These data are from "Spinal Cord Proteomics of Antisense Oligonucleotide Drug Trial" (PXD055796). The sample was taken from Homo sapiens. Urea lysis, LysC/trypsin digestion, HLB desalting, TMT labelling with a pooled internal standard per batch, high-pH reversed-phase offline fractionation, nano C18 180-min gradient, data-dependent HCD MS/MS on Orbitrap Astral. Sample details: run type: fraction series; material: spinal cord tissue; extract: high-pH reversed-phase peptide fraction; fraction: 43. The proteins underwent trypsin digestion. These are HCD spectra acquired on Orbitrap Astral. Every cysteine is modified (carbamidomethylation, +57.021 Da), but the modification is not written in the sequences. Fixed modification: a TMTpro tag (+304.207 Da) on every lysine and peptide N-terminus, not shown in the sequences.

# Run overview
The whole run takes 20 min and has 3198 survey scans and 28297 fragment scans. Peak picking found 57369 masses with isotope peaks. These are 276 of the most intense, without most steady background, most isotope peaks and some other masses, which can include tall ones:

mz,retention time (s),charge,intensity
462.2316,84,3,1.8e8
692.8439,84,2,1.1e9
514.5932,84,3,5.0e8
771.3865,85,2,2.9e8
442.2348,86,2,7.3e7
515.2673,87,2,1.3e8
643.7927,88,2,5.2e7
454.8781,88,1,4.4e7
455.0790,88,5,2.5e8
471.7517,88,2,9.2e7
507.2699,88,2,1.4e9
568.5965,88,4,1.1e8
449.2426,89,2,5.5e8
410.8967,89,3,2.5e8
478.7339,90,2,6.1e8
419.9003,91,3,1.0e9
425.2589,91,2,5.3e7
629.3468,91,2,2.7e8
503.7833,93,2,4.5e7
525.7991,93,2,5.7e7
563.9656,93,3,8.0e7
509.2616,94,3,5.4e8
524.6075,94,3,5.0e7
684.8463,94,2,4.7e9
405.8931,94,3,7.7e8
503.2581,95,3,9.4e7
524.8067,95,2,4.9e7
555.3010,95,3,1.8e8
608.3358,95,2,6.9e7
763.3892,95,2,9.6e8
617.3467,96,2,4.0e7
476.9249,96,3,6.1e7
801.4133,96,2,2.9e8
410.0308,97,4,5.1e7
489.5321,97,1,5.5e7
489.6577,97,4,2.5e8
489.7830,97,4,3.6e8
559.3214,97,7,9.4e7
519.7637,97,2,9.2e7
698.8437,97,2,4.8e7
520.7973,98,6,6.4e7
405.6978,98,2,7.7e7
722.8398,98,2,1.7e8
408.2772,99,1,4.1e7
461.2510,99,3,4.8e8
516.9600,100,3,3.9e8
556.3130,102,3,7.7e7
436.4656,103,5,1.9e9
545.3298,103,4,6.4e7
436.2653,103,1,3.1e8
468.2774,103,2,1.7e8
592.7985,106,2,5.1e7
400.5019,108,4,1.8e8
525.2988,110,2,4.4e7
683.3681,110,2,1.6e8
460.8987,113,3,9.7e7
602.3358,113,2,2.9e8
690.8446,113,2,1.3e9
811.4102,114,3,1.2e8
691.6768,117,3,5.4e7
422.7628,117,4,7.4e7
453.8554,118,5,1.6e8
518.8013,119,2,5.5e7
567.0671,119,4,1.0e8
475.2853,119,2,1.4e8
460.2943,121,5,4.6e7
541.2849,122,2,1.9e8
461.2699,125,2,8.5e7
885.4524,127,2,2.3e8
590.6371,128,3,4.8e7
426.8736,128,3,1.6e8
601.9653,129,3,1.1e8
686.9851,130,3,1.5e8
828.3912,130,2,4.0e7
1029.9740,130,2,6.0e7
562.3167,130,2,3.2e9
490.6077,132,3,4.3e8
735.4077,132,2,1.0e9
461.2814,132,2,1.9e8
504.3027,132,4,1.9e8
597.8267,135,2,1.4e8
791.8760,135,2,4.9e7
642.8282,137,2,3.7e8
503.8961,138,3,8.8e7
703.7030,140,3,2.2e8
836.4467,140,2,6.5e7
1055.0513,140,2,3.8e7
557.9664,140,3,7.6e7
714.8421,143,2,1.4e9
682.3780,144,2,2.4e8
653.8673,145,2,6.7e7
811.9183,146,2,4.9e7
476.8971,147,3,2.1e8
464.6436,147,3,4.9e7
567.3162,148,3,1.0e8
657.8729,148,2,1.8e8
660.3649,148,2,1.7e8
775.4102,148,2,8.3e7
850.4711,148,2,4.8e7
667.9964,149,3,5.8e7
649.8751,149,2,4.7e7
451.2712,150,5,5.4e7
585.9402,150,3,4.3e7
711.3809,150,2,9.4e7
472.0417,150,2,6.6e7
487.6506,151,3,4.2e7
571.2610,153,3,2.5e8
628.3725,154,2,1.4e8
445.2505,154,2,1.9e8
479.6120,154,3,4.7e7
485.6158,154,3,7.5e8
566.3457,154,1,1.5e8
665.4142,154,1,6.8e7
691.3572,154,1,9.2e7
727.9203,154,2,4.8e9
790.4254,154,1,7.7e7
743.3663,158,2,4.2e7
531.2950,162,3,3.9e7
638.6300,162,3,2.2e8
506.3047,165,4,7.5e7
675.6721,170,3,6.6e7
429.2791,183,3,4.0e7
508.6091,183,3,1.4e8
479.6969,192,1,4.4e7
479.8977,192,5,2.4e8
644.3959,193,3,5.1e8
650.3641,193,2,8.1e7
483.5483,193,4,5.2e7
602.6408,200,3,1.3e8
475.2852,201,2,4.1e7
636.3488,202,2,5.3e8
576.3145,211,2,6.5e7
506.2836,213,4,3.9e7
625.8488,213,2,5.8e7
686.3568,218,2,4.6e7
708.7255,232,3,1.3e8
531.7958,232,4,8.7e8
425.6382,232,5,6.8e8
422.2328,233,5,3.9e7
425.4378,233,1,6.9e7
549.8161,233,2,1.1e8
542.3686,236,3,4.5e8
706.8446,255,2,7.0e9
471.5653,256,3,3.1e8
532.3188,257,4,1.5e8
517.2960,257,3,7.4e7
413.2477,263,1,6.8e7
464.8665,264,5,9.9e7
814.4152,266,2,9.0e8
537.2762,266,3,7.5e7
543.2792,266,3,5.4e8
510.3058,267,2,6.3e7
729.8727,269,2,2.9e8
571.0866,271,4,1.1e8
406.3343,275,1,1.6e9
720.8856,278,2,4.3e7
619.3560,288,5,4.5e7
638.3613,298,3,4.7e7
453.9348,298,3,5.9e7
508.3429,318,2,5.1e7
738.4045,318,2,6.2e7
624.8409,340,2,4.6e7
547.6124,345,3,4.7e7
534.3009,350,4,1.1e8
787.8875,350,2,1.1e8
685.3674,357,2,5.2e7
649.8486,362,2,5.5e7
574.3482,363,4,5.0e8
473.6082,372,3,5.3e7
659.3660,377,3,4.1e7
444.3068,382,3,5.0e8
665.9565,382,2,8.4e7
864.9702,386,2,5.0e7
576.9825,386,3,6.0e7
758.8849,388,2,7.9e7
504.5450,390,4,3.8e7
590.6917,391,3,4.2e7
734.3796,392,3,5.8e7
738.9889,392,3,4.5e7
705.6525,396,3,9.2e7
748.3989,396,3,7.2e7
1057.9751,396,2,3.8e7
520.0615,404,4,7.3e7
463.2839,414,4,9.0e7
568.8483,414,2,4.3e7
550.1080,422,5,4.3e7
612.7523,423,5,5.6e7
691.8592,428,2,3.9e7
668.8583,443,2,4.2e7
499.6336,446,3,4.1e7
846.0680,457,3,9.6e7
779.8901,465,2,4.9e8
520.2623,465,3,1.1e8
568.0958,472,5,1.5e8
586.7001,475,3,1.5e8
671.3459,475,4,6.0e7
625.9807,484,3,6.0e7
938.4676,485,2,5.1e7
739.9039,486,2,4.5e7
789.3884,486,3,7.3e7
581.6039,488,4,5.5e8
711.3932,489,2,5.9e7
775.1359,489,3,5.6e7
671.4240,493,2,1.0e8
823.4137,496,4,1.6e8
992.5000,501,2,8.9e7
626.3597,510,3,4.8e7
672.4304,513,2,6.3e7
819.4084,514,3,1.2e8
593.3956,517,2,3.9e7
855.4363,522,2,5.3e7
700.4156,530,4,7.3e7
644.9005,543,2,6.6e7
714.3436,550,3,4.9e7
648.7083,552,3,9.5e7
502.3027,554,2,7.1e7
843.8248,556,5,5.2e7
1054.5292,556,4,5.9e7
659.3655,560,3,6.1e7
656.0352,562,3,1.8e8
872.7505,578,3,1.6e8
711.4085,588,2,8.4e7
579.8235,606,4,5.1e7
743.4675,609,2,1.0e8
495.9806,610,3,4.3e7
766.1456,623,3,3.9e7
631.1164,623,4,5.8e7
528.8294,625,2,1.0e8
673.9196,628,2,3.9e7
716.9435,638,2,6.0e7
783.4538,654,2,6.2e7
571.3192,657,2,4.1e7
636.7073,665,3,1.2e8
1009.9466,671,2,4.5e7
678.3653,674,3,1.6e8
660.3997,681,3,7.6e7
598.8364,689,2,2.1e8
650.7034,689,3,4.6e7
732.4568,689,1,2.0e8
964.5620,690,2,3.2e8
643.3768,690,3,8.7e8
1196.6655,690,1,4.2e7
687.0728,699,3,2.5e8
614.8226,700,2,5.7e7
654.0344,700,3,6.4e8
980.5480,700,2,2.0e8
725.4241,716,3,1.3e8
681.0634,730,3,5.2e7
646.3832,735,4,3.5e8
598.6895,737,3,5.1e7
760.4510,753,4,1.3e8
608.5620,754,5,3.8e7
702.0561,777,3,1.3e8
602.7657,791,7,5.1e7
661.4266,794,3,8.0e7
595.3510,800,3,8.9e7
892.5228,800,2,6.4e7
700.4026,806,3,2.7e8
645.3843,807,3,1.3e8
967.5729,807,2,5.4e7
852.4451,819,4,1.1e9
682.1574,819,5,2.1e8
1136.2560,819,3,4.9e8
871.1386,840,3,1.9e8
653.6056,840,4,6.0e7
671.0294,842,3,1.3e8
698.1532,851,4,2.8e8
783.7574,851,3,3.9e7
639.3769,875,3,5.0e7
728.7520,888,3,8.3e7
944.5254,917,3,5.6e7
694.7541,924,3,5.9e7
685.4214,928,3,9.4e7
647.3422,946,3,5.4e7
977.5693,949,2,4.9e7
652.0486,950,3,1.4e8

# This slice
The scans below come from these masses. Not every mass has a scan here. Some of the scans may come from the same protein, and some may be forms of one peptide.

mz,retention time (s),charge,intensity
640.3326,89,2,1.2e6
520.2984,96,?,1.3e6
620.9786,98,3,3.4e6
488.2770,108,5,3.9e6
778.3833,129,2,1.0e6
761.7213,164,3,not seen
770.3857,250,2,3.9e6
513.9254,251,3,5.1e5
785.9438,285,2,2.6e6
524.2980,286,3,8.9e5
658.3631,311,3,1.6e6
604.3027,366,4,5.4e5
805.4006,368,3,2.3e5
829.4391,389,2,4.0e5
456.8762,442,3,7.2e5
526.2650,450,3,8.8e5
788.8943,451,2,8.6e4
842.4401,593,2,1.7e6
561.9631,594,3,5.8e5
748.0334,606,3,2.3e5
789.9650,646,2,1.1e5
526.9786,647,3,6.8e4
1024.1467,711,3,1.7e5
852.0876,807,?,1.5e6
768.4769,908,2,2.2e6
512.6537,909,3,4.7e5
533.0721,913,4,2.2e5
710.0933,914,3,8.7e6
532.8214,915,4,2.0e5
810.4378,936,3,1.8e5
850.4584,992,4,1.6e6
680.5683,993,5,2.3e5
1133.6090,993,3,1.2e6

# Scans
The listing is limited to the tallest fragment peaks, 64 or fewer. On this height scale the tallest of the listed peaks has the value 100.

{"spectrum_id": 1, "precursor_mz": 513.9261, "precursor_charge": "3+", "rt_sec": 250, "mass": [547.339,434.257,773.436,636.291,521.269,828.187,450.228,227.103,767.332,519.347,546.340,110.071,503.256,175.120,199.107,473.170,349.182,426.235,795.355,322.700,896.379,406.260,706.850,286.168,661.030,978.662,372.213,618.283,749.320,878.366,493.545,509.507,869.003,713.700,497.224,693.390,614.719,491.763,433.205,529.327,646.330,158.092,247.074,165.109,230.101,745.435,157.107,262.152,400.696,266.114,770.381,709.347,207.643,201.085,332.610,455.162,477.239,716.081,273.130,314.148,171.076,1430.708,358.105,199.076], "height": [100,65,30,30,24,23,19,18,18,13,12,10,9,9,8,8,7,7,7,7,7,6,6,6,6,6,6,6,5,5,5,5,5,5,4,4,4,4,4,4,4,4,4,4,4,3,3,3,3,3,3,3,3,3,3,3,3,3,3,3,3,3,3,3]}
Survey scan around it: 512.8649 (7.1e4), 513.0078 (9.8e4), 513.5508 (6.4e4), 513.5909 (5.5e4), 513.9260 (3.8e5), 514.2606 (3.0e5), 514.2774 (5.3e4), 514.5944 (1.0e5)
What each peak is: 157.11 y1-H2O; 158.09 y1-NH3; 175.12 y1; 199.11 internal PE-CO; 227.10 internal PE; 247.07 internal MD; 262.15 y2; 349.18 y3; 406.26 a1; 433.21 y4-NH3; 434.26 b1; 450.23 y4; 473.17 internal PEMD; 497.22 y9 2+; 503.26 y5-H2O; 519.35 a2; 521.27 y5; 529.33 b2-H2O; 547.34 b2; 618.28 y6-H2O; 636.29 y6; 749.32 y7-H2O; 767.33 y7; 770.38 precursor 2+; 773.44 b4; 878.37 y8-H2O; 896.38 y8
Top hit: ELPEMDATSSR
Match probability: 0.99
Runners-up: none close
From: C-Jun-amino-terminal kinase-interacting protein 3 (MAPK8IP3, Q9UPT6)

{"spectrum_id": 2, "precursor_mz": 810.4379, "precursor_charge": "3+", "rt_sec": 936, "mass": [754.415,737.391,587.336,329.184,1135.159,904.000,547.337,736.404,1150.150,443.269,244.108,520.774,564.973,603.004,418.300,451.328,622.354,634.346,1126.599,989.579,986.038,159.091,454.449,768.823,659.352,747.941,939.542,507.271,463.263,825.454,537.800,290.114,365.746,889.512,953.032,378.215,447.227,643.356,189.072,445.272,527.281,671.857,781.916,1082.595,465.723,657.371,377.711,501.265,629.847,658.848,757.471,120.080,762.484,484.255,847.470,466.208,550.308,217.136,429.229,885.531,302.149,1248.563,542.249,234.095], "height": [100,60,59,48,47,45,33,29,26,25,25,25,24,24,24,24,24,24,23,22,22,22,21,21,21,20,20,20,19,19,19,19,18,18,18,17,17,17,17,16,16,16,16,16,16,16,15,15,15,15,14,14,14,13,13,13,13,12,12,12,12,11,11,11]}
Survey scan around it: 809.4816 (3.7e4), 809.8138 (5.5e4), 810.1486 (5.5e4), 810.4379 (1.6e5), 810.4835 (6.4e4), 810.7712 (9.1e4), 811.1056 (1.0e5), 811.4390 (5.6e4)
What each peak is: 159.09 Imm-W; 302.15 internal GML; 329.18 y6 2+; 377.71 y7 2+; 418.30 b1; 447.23 y4; 547.34 b2; 657.37 y6; 736.40 y7-H2O; 737.39 y7-NH3; 754.42 y7; 757.47 b4; 825.45 y8; 885.53 b5; 1126.60 y11
Top hit: LEPLQMTWGMLAPPLGNTR
Match probability: 0.99
Runners-up: none close
From: Serine/threonine-protein phosphatase 6 regulatory subunit 1 (PPP6R1, Q9UPN7)

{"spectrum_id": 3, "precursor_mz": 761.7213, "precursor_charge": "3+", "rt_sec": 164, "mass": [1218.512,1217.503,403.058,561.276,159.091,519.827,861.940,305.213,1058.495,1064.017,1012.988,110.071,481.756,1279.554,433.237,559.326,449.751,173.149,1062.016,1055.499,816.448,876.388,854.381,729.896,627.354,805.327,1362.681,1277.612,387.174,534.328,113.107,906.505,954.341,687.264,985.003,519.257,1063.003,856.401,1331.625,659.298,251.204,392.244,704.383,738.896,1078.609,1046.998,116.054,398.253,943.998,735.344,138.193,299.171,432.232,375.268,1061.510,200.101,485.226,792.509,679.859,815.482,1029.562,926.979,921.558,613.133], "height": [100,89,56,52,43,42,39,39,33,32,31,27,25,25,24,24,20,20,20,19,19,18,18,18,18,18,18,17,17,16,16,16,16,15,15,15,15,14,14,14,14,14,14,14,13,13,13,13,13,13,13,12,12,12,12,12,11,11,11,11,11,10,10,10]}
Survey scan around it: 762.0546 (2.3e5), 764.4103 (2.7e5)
What each peak is: 159.09 Imm-W; 305.21 cleaved tag; 392.24 b1; 432.23 y3; 561.28 y4; 704.38 b7 2+; 861.94 b10 2+; 876.39 y7; 1217.50 y10; 1218.51 y10 iso1
Top hit: SQNKPEDEADEWAR
Match probability: 0.90
Runners-up: none close
From: LIM domain-binding protein 3 (LDB3, O75112)

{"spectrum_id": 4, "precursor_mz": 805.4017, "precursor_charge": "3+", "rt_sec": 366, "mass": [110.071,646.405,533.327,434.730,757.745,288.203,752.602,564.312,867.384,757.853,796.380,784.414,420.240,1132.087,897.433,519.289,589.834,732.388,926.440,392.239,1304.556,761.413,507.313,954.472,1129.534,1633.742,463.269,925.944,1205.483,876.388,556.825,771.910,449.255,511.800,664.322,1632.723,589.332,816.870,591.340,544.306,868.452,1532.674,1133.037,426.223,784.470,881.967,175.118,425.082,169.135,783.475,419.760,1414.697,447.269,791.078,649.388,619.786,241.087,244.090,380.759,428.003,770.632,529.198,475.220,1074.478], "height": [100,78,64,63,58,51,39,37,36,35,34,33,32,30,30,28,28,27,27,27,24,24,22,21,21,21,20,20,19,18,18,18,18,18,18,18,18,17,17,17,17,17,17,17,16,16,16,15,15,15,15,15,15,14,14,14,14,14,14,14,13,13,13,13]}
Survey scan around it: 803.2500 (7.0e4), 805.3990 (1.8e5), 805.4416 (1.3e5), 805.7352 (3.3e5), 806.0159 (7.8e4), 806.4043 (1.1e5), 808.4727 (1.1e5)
What each peak is: 110.07 Imm-H; 175.12 y1; 288.20 y2; 392.24 b4 2+; 420.24 b1; 511.80 b7-H2O 2+; 533.33 b2; 564.31 y4; 646.41 b3; 783.48 b4; 876.39 y15-NH3 2+; 925.94 b14 2+; 926.44 b14 2+ iso1; 1074.48 y8
Top hit: DLIHTGVANDHEEDFELR
Match probability: 0.90
Runners-up: none close
From: Transportin-3 (TNPO3, Q9Y5L0)

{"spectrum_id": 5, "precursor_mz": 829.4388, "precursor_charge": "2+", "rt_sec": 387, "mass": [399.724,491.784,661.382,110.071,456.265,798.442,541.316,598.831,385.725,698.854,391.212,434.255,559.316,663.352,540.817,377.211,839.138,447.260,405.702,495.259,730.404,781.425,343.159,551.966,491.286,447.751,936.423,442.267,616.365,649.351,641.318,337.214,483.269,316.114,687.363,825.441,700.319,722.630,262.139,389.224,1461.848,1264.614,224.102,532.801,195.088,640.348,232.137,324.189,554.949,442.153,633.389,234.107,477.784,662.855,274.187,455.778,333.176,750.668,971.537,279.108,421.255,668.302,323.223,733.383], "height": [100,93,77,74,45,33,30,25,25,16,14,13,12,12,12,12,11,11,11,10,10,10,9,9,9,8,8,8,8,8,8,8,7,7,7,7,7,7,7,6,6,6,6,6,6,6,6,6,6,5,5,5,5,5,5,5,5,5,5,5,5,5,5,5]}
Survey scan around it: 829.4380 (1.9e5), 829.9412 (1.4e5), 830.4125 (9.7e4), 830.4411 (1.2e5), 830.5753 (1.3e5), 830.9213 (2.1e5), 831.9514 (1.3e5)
What each peak is: 110.07 Imm-H; 262.14 y3; 316.11 internal DEA; 333.18 y4; 421.26 internal HLAV; 434.26 b1; 483.27 b6-NH3 2+; 491.78 b6 2+; 532.80 b7-NH3 2+; 541.32 b7 2+; 598.83 b8 2+; 633.39 a3; 661.38 b3; 663.35 b9 2+; 733.38 b11-H2O 2+; 798.44 b4
Top hit: ELNHLAVDEASGV
Match probability: 0.99
Runners-up: none close
From: Plexin-B2 (PLXNB2, O15031)

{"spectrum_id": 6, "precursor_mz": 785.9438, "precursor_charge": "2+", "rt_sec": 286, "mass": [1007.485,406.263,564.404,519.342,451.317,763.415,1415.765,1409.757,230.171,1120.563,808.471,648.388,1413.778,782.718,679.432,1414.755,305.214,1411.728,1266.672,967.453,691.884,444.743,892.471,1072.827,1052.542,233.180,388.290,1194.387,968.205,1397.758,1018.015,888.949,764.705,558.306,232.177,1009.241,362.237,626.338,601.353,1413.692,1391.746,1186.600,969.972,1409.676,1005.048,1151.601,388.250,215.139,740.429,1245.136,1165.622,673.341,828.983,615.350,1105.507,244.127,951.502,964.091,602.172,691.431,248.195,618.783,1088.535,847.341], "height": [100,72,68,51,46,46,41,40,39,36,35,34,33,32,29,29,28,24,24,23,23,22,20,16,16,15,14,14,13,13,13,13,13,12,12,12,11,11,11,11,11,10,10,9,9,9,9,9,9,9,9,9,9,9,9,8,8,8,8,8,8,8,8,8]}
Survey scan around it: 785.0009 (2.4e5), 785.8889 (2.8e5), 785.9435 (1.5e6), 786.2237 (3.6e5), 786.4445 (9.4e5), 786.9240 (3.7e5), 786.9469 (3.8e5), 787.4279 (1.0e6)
What each peak is: 305.21 cleaved tag; 406.26 b1; 451.32 y1; 519.34 b2; 564.40 y2; 648.39 b3; 679.43 y3; 763.42 b4; 808.47 y4; 892.47 b5; 1007.49 b6; 1052.54 y6; 1120.56 b7; 1165.62 y7
Top hit: TIEDEDLK
Match probability: 0.99
Runners-up: none close
From: Protein phosphatase 1H (PPM1H, Q9ULR3)

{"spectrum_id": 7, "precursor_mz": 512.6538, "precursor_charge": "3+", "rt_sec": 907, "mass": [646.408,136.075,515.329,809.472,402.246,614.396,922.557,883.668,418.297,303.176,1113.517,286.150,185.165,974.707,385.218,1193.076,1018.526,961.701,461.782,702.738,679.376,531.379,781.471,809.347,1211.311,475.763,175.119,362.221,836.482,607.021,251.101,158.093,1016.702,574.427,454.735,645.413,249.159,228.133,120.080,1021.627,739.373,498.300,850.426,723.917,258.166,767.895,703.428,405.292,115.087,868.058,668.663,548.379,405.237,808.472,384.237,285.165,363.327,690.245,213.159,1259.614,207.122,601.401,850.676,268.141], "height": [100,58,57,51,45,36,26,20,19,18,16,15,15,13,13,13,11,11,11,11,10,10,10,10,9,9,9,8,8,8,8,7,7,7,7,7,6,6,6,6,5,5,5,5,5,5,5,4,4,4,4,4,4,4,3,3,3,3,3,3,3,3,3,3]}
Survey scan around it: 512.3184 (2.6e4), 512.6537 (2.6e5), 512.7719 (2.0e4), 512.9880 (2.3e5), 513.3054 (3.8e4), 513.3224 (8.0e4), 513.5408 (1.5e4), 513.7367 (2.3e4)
What each peak is: 136.08 Imm-Y; 158.09 y1-NH3; 175.12 y1; 185.17 internal LV-CO; 213.16 internal LV; 228.13 internal VGA; 258.17 y5 2+; 285.17 y3-H2O; 286.15 y3-NH3; 303.18 y3; 384.24 y4-H2O; 385.22 y4-NH3; 402.25 y4; 418.30 b1; 498.30 y5-NH3; 515.33 y5; 531.38 b2; 614.40 y6; 646.41 b3; 809.47 b4; 922.56 b5; 1021.63 b6
Top hit: LLDYLVIVGAR
Match probability: 0.99
Runners-up: none close
From: MAP kinase-activating death domain protein (MADD, Q8WXG6)

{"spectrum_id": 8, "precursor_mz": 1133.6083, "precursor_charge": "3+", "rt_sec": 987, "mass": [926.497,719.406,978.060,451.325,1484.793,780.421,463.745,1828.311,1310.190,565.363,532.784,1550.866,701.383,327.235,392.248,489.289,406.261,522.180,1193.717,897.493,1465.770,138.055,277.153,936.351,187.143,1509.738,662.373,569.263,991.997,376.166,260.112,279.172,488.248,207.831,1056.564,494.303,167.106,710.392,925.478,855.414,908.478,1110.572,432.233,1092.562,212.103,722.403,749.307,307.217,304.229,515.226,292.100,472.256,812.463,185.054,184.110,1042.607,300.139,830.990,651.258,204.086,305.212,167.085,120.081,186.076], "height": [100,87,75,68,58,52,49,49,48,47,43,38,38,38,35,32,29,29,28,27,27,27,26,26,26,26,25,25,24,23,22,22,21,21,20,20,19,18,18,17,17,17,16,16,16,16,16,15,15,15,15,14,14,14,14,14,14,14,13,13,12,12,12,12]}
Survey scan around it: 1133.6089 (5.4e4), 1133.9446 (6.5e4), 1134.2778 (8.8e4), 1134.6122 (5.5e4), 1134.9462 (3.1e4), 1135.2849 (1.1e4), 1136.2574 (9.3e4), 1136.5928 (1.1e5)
What each peak is: 120.08 Imm-F; 392.25 b1; 451.33 y1; 488.25 internal PNYL; 565.36 y2; 662.37 y3-NH3; 722.40 b4; 908.48 b6-H2O; 926.50 b6; 1056.56 y6; 1092.56 b8-H2O; 1110.57 b8; 1550.87 b12
Top hit: SQTTGFPSLITIFSAPNYLDVYNNK
Match probability: 0.90
Runners-up: none close
From: Protein phosphatase 3 catalytic subunit alpha (PPP3CA, Q08209) (or a close relative)

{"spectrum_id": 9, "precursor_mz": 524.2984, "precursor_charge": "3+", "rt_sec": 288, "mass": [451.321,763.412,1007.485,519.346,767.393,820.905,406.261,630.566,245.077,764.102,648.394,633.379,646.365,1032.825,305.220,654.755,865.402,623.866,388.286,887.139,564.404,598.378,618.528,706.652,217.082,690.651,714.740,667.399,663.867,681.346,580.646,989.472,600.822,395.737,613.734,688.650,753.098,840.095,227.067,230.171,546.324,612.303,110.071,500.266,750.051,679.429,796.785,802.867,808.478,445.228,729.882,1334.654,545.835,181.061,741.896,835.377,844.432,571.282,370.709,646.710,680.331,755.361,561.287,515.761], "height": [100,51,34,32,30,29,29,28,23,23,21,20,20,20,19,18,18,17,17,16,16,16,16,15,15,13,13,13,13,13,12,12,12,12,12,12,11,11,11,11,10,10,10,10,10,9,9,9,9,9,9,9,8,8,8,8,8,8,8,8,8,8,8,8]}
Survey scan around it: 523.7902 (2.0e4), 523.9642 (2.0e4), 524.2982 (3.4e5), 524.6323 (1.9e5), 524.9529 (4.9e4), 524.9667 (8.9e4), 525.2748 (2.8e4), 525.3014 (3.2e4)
The same neutral mass as scan 6, at another charge and at about the same time. Recurring here: scan 6's b2, b3, b4, b6, y1, y2, y3 and y4.
What each peak is: 395.74 y4-H2O 2+; 406.26 b1; 451.32 y1; 519.35 b2; 564.40 y2; 648.39 b3; 679.43 y3; 763.41 b4; 808.48 y4; 989.47 b6-H2O; 1007.49 b6
Top hit: TIEDEDLK
Match probability: 0.99
Runners-up: none close
From: Protein phosphatase 1H (PPM1H, Q9ULR3)

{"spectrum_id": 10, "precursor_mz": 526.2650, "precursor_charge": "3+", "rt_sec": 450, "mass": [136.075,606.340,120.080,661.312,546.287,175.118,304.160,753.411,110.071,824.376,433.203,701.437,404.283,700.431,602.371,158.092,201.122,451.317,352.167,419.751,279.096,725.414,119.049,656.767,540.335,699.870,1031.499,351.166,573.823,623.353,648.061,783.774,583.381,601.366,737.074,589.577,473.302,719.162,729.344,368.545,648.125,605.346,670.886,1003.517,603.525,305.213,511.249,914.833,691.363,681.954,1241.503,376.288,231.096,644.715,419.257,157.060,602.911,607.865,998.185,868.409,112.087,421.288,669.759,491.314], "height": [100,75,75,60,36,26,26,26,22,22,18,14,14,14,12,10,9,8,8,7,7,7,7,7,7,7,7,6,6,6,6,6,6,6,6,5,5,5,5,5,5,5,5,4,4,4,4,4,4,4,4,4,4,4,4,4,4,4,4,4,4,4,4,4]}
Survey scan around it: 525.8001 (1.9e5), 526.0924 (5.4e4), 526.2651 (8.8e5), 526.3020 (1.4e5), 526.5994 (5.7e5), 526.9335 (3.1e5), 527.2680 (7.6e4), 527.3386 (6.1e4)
What each peak is: 112.09 Imm-R-NH3; 120.08 Imm-F; 136.08 Imm-Y; 158.09 y1-NH3; 175.12 y1; 279.10 internal YD; 304.16 y2; 305.21 cleaved tag; 376.29 a1; 404.28 b1; 433.20 y3; 473.30 b2-H2O; 491.31 b2; 546.29 y4; 606.34 b3; 661.31 y5; 725.41 a4; 753.41 b4; 824.38 y6; 1031.50 b6
Top hit: VSDFYDIEER
Match probability: 0.99
Runners-up: none close
From: Myosin light chain kinase, smooth muscle (MYLK, Q15746)

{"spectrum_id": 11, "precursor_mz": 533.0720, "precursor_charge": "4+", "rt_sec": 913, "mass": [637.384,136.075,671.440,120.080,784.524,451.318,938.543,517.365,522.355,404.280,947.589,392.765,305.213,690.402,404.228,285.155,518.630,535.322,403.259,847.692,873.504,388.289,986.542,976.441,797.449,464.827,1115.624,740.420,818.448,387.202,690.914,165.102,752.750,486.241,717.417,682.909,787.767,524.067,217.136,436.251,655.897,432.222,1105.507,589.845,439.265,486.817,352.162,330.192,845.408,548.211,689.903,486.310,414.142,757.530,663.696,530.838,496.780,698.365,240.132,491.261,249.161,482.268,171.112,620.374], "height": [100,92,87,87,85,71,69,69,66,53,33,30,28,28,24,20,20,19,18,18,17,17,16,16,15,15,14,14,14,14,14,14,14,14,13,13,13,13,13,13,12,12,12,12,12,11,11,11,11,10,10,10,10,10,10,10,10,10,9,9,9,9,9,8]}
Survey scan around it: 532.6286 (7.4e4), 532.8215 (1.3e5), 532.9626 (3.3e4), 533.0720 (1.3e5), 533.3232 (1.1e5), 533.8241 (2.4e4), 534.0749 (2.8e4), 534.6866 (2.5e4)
What each peak is: 120.08 Imm-F; 136.08 Imm-Y; 171.11 internal GL; 285.16 internal LGN; 305.21 cleaved tag; 404.28 b1; 432.22 internal LGNF; 451.32 y1; 517.37 b2; 522.36 y2; 637.38 y3; 671.44 b4; 784.52 b5; 797.45 y12-H2O 2+; 947.59 b6
Top hit: VLPGLYLGNFIDAK via the M+1 peak
Match probability: 0.99
Runners-up: none close
From: Dual specificity protein phosphatase 15 (DUSP15, Q9H1R2)

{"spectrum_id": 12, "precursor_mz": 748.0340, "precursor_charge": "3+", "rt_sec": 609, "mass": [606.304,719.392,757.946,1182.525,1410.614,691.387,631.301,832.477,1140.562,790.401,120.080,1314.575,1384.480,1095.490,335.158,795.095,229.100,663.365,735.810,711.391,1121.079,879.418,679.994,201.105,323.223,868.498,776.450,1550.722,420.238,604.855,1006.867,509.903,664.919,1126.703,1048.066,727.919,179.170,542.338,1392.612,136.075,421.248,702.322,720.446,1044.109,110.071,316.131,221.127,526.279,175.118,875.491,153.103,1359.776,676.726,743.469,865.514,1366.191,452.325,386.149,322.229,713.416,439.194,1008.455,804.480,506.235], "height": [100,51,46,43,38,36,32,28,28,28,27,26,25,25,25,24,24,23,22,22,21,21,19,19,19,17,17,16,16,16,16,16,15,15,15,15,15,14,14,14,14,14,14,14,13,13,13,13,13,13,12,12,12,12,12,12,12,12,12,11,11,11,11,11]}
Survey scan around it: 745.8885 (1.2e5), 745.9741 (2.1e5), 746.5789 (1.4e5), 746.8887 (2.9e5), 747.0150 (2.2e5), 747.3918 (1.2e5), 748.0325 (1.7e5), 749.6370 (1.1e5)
What each peak is: 120.08 Imm-F; 175.12 y1; 316.13 internal PMS; 420.24 b1; 606.30 b3; 631.30 y5; 691.39 a4; 719.39 b4; 804.48 a5; 832.48 b5; 879.42 y7; 1008.46 y8; 1095.49 y9; 1182.53 y10; 1392.61 y12-H2O; 1410.61 y12
Top hit: N[+0.9840]GEIIPMSSEFTPETER
Match probability: 0.99
Runners-up: none close
From: Protein phosphatase 1H (PPM1H, Q9ULR3)

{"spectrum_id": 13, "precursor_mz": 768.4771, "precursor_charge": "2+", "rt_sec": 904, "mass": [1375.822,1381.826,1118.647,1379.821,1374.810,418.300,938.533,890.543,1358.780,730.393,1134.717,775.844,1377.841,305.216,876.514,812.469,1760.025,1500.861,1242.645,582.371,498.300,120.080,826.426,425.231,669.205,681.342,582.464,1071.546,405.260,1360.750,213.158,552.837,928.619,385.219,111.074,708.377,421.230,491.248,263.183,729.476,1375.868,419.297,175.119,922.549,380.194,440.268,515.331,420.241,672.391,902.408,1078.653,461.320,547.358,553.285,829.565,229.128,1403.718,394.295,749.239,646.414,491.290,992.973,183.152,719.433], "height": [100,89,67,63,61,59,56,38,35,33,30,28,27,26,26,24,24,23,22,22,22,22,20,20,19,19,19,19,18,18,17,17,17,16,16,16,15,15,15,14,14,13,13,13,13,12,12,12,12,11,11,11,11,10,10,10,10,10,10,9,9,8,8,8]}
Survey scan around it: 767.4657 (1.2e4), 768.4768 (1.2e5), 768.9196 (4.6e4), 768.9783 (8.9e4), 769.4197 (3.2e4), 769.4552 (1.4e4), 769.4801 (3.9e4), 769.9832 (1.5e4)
The same neutral mass as scan 7, at another charge and at about the same time. The peaks in common include that scan's b1, b3, b5, y1 and y5.
What each peak is: 175.12 y1; 229.13 y2-NH3; 305.22 cleaved tag; 385.22 y4-NH3; 418.30 b1; 498.30 y5-NH3; 515.33 y5; 646.41 b3; 890.54 y8; 922.55 b5; 1118.65 y10; 1134.72 b7
Top hit: LLDYLVIVGAR
Match probability: 0.99
Runners-up: none close
From: MAP kinase-activating death domain protein (MADD, Q8WXG6)

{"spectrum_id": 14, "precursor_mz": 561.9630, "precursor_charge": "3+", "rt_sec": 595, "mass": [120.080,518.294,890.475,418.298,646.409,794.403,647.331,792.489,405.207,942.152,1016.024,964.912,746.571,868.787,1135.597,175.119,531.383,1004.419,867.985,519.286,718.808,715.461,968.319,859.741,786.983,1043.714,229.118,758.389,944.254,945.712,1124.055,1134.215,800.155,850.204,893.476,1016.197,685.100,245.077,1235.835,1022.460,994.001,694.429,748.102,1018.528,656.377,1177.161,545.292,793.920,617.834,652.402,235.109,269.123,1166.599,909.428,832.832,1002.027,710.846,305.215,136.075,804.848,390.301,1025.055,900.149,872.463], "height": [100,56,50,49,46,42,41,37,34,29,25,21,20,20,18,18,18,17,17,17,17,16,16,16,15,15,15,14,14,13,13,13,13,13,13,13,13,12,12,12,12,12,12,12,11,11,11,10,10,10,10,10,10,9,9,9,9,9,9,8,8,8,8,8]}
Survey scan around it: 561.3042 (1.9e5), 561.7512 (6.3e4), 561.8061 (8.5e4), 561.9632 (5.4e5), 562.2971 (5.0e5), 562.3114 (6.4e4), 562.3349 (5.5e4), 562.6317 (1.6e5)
What each peak is: 120.08 Imm-F; 175.12 y1; 229.12 internal ID; 245.08 internal DE; 305.22 cleaved tag; 390.30 a1; 405.21 y3; 418.30 b1; 518.29 y4; 531.38 b2; 646.41 b3; 647.33 y5; 794.40 y6; 872.46 b5-H2O; 890.48 b5; 909.43 y7; 1166.60 b7
Top hit: IIDEDFELTER
Match probability: 0.99
Runners-up: none close
From: Myosin light chain kinase, smooth muscle (MYLK, Q15746)

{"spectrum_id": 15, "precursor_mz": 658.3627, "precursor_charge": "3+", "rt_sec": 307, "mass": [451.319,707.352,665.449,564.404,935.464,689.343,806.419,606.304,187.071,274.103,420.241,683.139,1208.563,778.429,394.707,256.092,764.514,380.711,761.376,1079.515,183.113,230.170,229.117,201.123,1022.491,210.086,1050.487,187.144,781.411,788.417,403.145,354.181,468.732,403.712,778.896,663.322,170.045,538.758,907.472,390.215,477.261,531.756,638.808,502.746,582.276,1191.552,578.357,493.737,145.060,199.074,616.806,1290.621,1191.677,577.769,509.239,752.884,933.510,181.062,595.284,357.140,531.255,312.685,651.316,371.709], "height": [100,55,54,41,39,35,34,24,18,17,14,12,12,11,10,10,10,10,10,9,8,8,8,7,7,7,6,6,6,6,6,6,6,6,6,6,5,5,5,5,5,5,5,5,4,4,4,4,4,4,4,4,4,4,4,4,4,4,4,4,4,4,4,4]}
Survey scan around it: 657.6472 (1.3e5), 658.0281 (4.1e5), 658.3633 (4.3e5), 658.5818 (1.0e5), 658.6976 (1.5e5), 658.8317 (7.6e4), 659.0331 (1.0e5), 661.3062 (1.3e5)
What each peak is: 145.06 internal SG; 183.11 internal TV-H2O; 187.07 internal GE; 201.12 internal TV; 229.12 internal VE; 256.09 internal ESG-H2O; 274.10 internal ESG; 403.15 internal ESGE; 420.24 b1; 451.32 y1; 477.26 b2; 564.40 y2; 606.30 b3; 665.45 y3; 689.34 b4-H2O; 707.35 b4; 764.51 y4; 778.43 a5; 806.42 b5; 907.47 a6; 935.46 b6; 1022.49 b7; 1079.52 b8; 1208.56 b9
Top hit: DGETVESGEVTIK via the M+1 peak
Match probability: 0.99
Runners-up: none close
From: Sulfite oxidase, mitochondrial (SUOX, P51687)

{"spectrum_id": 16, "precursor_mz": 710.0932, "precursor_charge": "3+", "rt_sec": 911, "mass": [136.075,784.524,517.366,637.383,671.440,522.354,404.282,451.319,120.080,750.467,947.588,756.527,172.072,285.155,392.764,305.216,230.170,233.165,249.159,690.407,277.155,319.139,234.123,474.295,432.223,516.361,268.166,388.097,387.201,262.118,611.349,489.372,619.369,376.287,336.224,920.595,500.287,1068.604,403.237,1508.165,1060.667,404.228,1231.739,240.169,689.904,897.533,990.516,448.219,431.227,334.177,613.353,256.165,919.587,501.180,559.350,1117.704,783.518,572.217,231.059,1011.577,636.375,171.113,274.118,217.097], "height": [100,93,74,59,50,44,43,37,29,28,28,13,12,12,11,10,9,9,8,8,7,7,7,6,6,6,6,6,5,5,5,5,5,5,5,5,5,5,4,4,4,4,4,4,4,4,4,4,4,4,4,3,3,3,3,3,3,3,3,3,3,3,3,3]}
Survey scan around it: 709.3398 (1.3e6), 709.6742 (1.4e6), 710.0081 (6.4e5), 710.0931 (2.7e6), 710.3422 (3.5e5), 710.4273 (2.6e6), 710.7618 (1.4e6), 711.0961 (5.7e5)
What each peak is: 120.08 Imm-F; 136.08 Imm-Y; 171.11 internal GL; 172.07 internal GN; 234.12 internal NF-CO; 249.16 internal LY-CO; 262.12 internal NF; 268.17 internal LPG; 277.16 internal LY; 285.16 internal LGN; 305.22 cleaved tag; 319.14 internal GNF; 334.18 internal GLY; 376.29 a1; 404.28 b1; 431.23 internal PGLY; 432.22 internal LGNF; 448.22 internal YLGN; 451.32 y1; 489.37 a2; 517.37 b2; 522.35 y2; 619.37 y3-H2O; 637.38 y3; 671.44 b4; 750.47 y4; 756.53 a5; 784.52 b5; 897.53 y5; 919.59 a6; 947.59 b6; 1011.58 y6; 1060.67 b7; 1068.60 y7; 1231.74 b9
Top hit: VLPGLYLGNFIDAK
Match probability: 0.99
Runners-up: none close
From: Dual specificity protein phosphatase 15 (DUSP15, Q9H1R2)

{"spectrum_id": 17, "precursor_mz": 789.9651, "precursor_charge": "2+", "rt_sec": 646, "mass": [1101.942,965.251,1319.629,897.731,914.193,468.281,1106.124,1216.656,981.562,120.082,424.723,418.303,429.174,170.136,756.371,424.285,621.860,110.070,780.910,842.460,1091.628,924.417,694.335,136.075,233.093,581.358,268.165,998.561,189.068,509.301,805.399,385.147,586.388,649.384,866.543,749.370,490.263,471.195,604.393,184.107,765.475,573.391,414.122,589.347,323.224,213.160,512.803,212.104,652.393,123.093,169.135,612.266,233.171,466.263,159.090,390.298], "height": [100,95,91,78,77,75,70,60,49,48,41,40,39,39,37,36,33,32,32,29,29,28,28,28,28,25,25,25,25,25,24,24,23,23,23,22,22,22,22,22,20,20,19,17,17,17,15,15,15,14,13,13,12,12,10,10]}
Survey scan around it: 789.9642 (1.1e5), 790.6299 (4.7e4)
What each peak is: 136.08 Imm-Y; 468.28 b1; 581.36 b2; 652.39 b3; 765.48 b4; 998.56 y6
Top hit: YIAITMMK
Match probability: 0.90
Runners-up: none close
From: E3 ubiquitin-protein ligase MYCBP2 (MYCBP2, O75592)

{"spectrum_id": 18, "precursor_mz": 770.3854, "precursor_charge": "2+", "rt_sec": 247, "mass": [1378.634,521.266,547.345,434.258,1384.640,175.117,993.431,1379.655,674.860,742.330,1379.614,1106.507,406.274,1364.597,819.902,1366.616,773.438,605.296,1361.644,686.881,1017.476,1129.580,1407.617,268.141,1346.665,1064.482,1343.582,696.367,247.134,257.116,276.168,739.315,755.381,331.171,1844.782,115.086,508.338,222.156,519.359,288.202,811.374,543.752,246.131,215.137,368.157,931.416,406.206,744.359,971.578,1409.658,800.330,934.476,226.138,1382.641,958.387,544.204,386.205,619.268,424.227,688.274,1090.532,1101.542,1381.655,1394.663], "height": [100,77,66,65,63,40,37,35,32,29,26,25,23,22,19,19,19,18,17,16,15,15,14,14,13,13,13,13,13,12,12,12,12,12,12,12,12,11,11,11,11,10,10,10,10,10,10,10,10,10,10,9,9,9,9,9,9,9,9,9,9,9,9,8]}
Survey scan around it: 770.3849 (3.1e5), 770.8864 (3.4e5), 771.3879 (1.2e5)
The same neutral mass as scan 1, in a different charge state and at about the same time. Recurring here: that scan's b1, b2, b4, y1 and y5.
What each peak is: 175.12 y1; 331.17 y3-H2O; 434.26 b1; 521.27 y5; 544.20 internal PEMDA; 547.35 b2; 619.27 y6-NH3; 773.44 b4; 993.43 y9; 1090.53 b7; 1106.51 y10
Top hit: ELPEMDATSSR
Match probability: 0.99
Runners-up: none close
From: C-Jun-amino-terminal kinase-interacting protein 3 (MAPK8IP3, Q9UPT6)

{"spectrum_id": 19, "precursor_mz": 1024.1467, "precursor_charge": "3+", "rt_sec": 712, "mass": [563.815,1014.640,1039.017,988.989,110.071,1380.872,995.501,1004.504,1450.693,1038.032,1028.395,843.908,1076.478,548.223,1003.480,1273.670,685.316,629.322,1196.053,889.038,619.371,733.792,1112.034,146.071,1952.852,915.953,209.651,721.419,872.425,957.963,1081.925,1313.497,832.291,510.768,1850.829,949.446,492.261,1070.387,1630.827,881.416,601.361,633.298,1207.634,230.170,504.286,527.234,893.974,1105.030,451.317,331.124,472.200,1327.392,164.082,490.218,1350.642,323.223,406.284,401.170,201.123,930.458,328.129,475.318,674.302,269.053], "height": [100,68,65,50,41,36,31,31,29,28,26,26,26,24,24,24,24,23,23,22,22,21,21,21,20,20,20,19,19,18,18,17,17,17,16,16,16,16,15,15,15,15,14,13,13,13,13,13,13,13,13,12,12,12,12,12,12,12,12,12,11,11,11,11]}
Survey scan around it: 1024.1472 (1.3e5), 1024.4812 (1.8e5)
What each peak is: 110.07 Imm-H; 475.32 b2; 548.22 y5; 601.36 b4-H2O; 619.37 b4; 843.91 b15 2+; 872.43 b16 2+; 1112.03 b20 2+; 1196.05 b22-H2O 2+; 1450.69 b13
Top hit: GIGSPSTDASASDVHGNFAFEGIGDEDL via the M+1 peak
Match probability: 0.80
Runners-up: anything else [0.20]
From: Sorting nexin-17 (SNX17, Q15036), if the peptide is right

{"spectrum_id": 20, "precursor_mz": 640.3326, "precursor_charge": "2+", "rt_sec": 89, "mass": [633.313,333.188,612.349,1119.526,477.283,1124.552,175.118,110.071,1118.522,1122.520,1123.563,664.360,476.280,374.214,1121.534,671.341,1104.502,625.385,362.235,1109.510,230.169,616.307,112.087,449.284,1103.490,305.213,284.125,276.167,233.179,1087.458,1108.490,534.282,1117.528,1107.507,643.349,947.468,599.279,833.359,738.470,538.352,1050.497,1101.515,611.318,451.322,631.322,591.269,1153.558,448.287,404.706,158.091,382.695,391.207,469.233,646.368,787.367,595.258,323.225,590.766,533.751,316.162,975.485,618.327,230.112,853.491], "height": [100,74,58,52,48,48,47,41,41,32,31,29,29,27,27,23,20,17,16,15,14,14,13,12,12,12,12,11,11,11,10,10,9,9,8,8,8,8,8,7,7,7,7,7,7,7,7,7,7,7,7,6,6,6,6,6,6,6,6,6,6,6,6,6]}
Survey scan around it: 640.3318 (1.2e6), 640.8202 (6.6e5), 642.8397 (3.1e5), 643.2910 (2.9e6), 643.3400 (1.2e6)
What each peak is: 112.09 Imm-R-NH3; 158.09 y1-NH3; 175.12 y1; 305.21 cleaved tag; 316.16 y3-NH3; 333.19 y3; 599.28 y6-NH3; 616.31 y6; 631.32 precursor-H2O 2+; 664.36 b4; 787.37 y8; 947.47 b7
Top hit: TSGNPAN[+0.9840]SAR
Match probability: 0.40
Runners-up: anything else [0.60]
From: CLIP-associating protein 2 (CLASP2, O75122), if the peptide is right

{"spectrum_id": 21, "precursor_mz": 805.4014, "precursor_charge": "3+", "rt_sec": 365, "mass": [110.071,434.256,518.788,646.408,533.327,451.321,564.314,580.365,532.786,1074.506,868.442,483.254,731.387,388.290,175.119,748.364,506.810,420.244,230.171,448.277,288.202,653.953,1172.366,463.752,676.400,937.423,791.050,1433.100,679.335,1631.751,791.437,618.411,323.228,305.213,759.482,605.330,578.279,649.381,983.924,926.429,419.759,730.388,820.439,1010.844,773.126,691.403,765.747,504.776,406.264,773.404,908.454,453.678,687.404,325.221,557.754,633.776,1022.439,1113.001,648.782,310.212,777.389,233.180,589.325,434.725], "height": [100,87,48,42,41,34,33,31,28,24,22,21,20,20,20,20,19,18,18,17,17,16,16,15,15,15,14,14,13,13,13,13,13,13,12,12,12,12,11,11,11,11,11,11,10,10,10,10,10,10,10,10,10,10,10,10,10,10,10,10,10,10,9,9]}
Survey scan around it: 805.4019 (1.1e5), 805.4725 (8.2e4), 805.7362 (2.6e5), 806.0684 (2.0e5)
The same precursor as scan 4 and at about the same time. Shared peaks include that scan's b1, b2, b3, y1, y2 and y4.
What each peak is: 110.07 Imm-H; 175.12 y1; 288.20 y2; 305.21 cleaved tag; 420.24 b1; 533.33 b2; 564.31 y4; 618.41 a3; 646.41 b3; 679.34 y5; 730.39 b11-H2O 2+; 868.44 b13 2+; 937.42 y7; 1074.51 y8; 1631.75 y14
Top hit: DLIHTGVANDHEEDFELR
Match probability: 0.99
Runners-up: none close
From: Transportin-3 (TNPO3, Q9Y5L0)

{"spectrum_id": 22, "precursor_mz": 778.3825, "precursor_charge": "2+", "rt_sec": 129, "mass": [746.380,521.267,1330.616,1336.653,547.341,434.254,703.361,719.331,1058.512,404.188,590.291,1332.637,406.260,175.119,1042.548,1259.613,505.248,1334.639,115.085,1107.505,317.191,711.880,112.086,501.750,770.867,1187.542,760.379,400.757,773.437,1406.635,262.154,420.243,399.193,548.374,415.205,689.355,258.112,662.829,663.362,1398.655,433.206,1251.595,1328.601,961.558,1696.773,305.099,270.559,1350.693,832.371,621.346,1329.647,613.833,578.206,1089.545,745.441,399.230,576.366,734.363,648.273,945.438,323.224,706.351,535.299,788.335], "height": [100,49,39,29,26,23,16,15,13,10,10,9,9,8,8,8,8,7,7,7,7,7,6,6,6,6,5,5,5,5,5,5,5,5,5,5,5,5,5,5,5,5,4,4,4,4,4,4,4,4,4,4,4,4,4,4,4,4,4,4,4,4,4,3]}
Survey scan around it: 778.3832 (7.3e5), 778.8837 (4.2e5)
Relative to scan 1, this peptide measures about 15.99 Da heavier. Recurring here: that scan's b1, b2, b4, y1, y2 and y5.
What each peak is: 112.09 Imm-R-NH3; 175.12 y1; 262.15 y2; 406.26 a1; 433.21 y4-NH3; 434.25 b1; 521.27 y5; 547.34 b2; 719.33 y7-CH4SO; 745.44 a4; 746.38 precursor-CH4SO 2+; 773.44 b4; 1058.51 y10-CH4SO
Top hit: ELPEM[+15.9949]DATSSR
Match probability: 0.99
Runners-up: none close
From: C-Jun-amino-terminal kinase-interacting protein 3 (MAPK8IP3, Q9UPT6)

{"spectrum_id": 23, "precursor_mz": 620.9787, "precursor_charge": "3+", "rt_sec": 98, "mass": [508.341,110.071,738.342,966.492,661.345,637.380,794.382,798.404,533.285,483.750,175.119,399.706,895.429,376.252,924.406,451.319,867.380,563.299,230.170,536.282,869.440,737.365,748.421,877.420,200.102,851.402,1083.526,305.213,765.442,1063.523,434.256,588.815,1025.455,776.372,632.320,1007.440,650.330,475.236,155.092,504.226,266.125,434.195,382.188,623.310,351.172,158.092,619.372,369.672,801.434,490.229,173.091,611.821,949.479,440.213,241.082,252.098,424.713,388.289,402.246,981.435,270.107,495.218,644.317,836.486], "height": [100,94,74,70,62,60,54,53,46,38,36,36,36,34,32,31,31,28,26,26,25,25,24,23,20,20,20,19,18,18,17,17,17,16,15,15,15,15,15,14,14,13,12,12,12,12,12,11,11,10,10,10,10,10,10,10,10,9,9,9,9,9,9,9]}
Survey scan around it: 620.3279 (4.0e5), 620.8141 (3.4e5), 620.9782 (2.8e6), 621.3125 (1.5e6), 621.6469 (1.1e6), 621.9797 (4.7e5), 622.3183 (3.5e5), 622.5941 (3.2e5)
What each peak is: 110.07 Imm-H; 158.09 y1-NH3; 175.12 y1; 266.13 internal HQ; 305.21 cleaved tag; 399.71 y6 2+; 402.25 y3; 434.26 b1; 475.24 y8-NH3 2+; 483.75 y8 2+; 533.29 y4; 563.30 b2; 632.32 b3-H2O; 644.32 y5-NH3; 650.33 b3; 661.35 y5; 737.37 b4; 776.37 b5-H2O; 794.38 b5; 798.40 y6; 869.44 y7; 877.42 b6-H2O; 895.43 b6; 966.49 y8; 1063.52 b8
Top hit: EESSGTPAHQMNLR
Match probability: 0.99
Runners-up: none close
From: Fermitin family homolog 2 (FERMT2, Q96AC1)

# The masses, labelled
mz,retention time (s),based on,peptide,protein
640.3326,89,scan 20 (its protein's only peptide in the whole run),TSGNPAN[+0.9840]SAR (only a guess),"CLASP2, if the peptide is right (rests on one peptide)"
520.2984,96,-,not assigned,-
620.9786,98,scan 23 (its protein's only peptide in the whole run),EESSGTPAHQMNLR,FERMT2 (rests on one peptide)
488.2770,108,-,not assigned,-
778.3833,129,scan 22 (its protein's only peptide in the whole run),ELPEM[+15.9949]DATSSR,MAPK8IP3 (rests on one peptide)
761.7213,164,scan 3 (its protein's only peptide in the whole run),SQNKPEDEADEWAR,LDB3 (rests on one peptide)
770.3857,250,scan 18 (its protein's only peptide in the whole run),ELPEMDATSSR,MAPK8IP3 (rests on one peptide)
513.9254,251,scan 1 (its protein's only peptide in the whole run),ELPEMDATSSR,MAPK8IP3 (rests on one peptide)
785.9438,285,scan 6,TIEDEDLK,PPM1H
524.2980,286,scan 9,TIEDEDLK,PPM1H
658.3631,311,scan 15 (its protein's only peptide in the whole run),DGETVESGEVTIK via the M+1 peak,SUOX (rests on one peptide)
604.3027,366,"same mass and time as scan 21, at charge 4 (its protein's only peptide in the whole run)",DLIHTGVANDHEEDFELR,TNPO3 (rests on one peptide)
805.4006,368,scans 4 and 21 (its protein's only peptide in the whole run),DLIHTGVANDHEEDFELR,TNPO3 (rests on one peptide)
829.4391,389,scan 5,ELNHLAVDEASGV,PLXNB2
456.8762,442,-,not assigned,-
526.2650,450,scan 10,VSDFYDIEER,MYLK
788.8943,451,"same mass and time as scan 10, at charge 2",VSDFYDIEER,MYLK
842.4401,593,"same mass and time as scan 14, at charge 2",IIDEDFELTER,MYLK
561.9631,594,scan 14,IIDEDFELTER,MYLK
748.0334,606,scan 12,N[+0.9840]GEIIPMSSEFTPETER,PPM1H
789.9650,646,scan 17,YIAITMMK,MYCBP2
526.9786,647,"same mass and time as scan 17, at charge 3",YIAITMMK,MYCBP2
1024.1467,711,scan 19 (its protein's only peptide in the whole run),GIGSPSTDASASDVHGNFAFEGIGDEDL via the M+1 peak (uncertain),"SNX17, if the peptide is right (rests on one peptide)"
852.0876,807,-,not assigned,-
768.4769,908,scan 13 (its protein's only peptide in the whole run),LLDYLVIVGAR,MADD (rests on one peptide)
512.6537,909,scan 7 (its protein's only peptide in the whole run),LLDYLVIVGAR,MADD (rests on one peptide)
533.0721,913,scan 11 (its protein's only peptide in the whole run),VLPGLYLGNFIDAK via the M+1 peak,DUSP15 (rests on one peptide)
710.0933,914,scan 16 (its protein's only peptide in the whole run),VLPGLYLGNFIDAK,DUSP15 (rests on one peptide)
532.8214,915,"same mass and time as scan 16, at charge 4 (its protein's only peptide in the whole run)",VLPGLYLGNFIDAK,DUSP15 (rests on one peptide)
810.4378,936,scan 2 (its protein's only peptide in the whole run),LEPLQMTWGMLAPPLGNTR,PPP6R1 (rests on one peptide)
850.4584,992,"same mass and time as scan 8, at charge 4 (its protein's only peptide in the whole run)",SQTTGFPSLITIFSAPNYLDVYNNK,PPP3CA (or a close relative) (rests on one peptide)
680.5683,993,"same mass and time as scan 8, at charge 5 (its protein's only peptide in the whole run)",SQTTGFPSLITIFSAPNYLDVYNNK,PPP3CA (or a close relative) (rests on one peptide)
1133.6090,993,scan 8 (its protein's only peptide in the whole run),SQTTGFPSLITIFSAPNYLDVYNNK,PPP3CA (or a close relative) (rests on one peptide)

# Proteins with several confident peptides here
- Scans 6, 9 and 12: 2 peptides of Protein phosphatase 1H (PPM1H, Q9ULR3). These scans cover residues 296-312 and 362-369 of its 514 residues.
- Scans 10 and 14: 2 peptides of Myosin light chain kinase, smooth muscle (MYLK, Q15746). These scans cover residues 1460-1469 and 1550-1560 of its 1914 residues.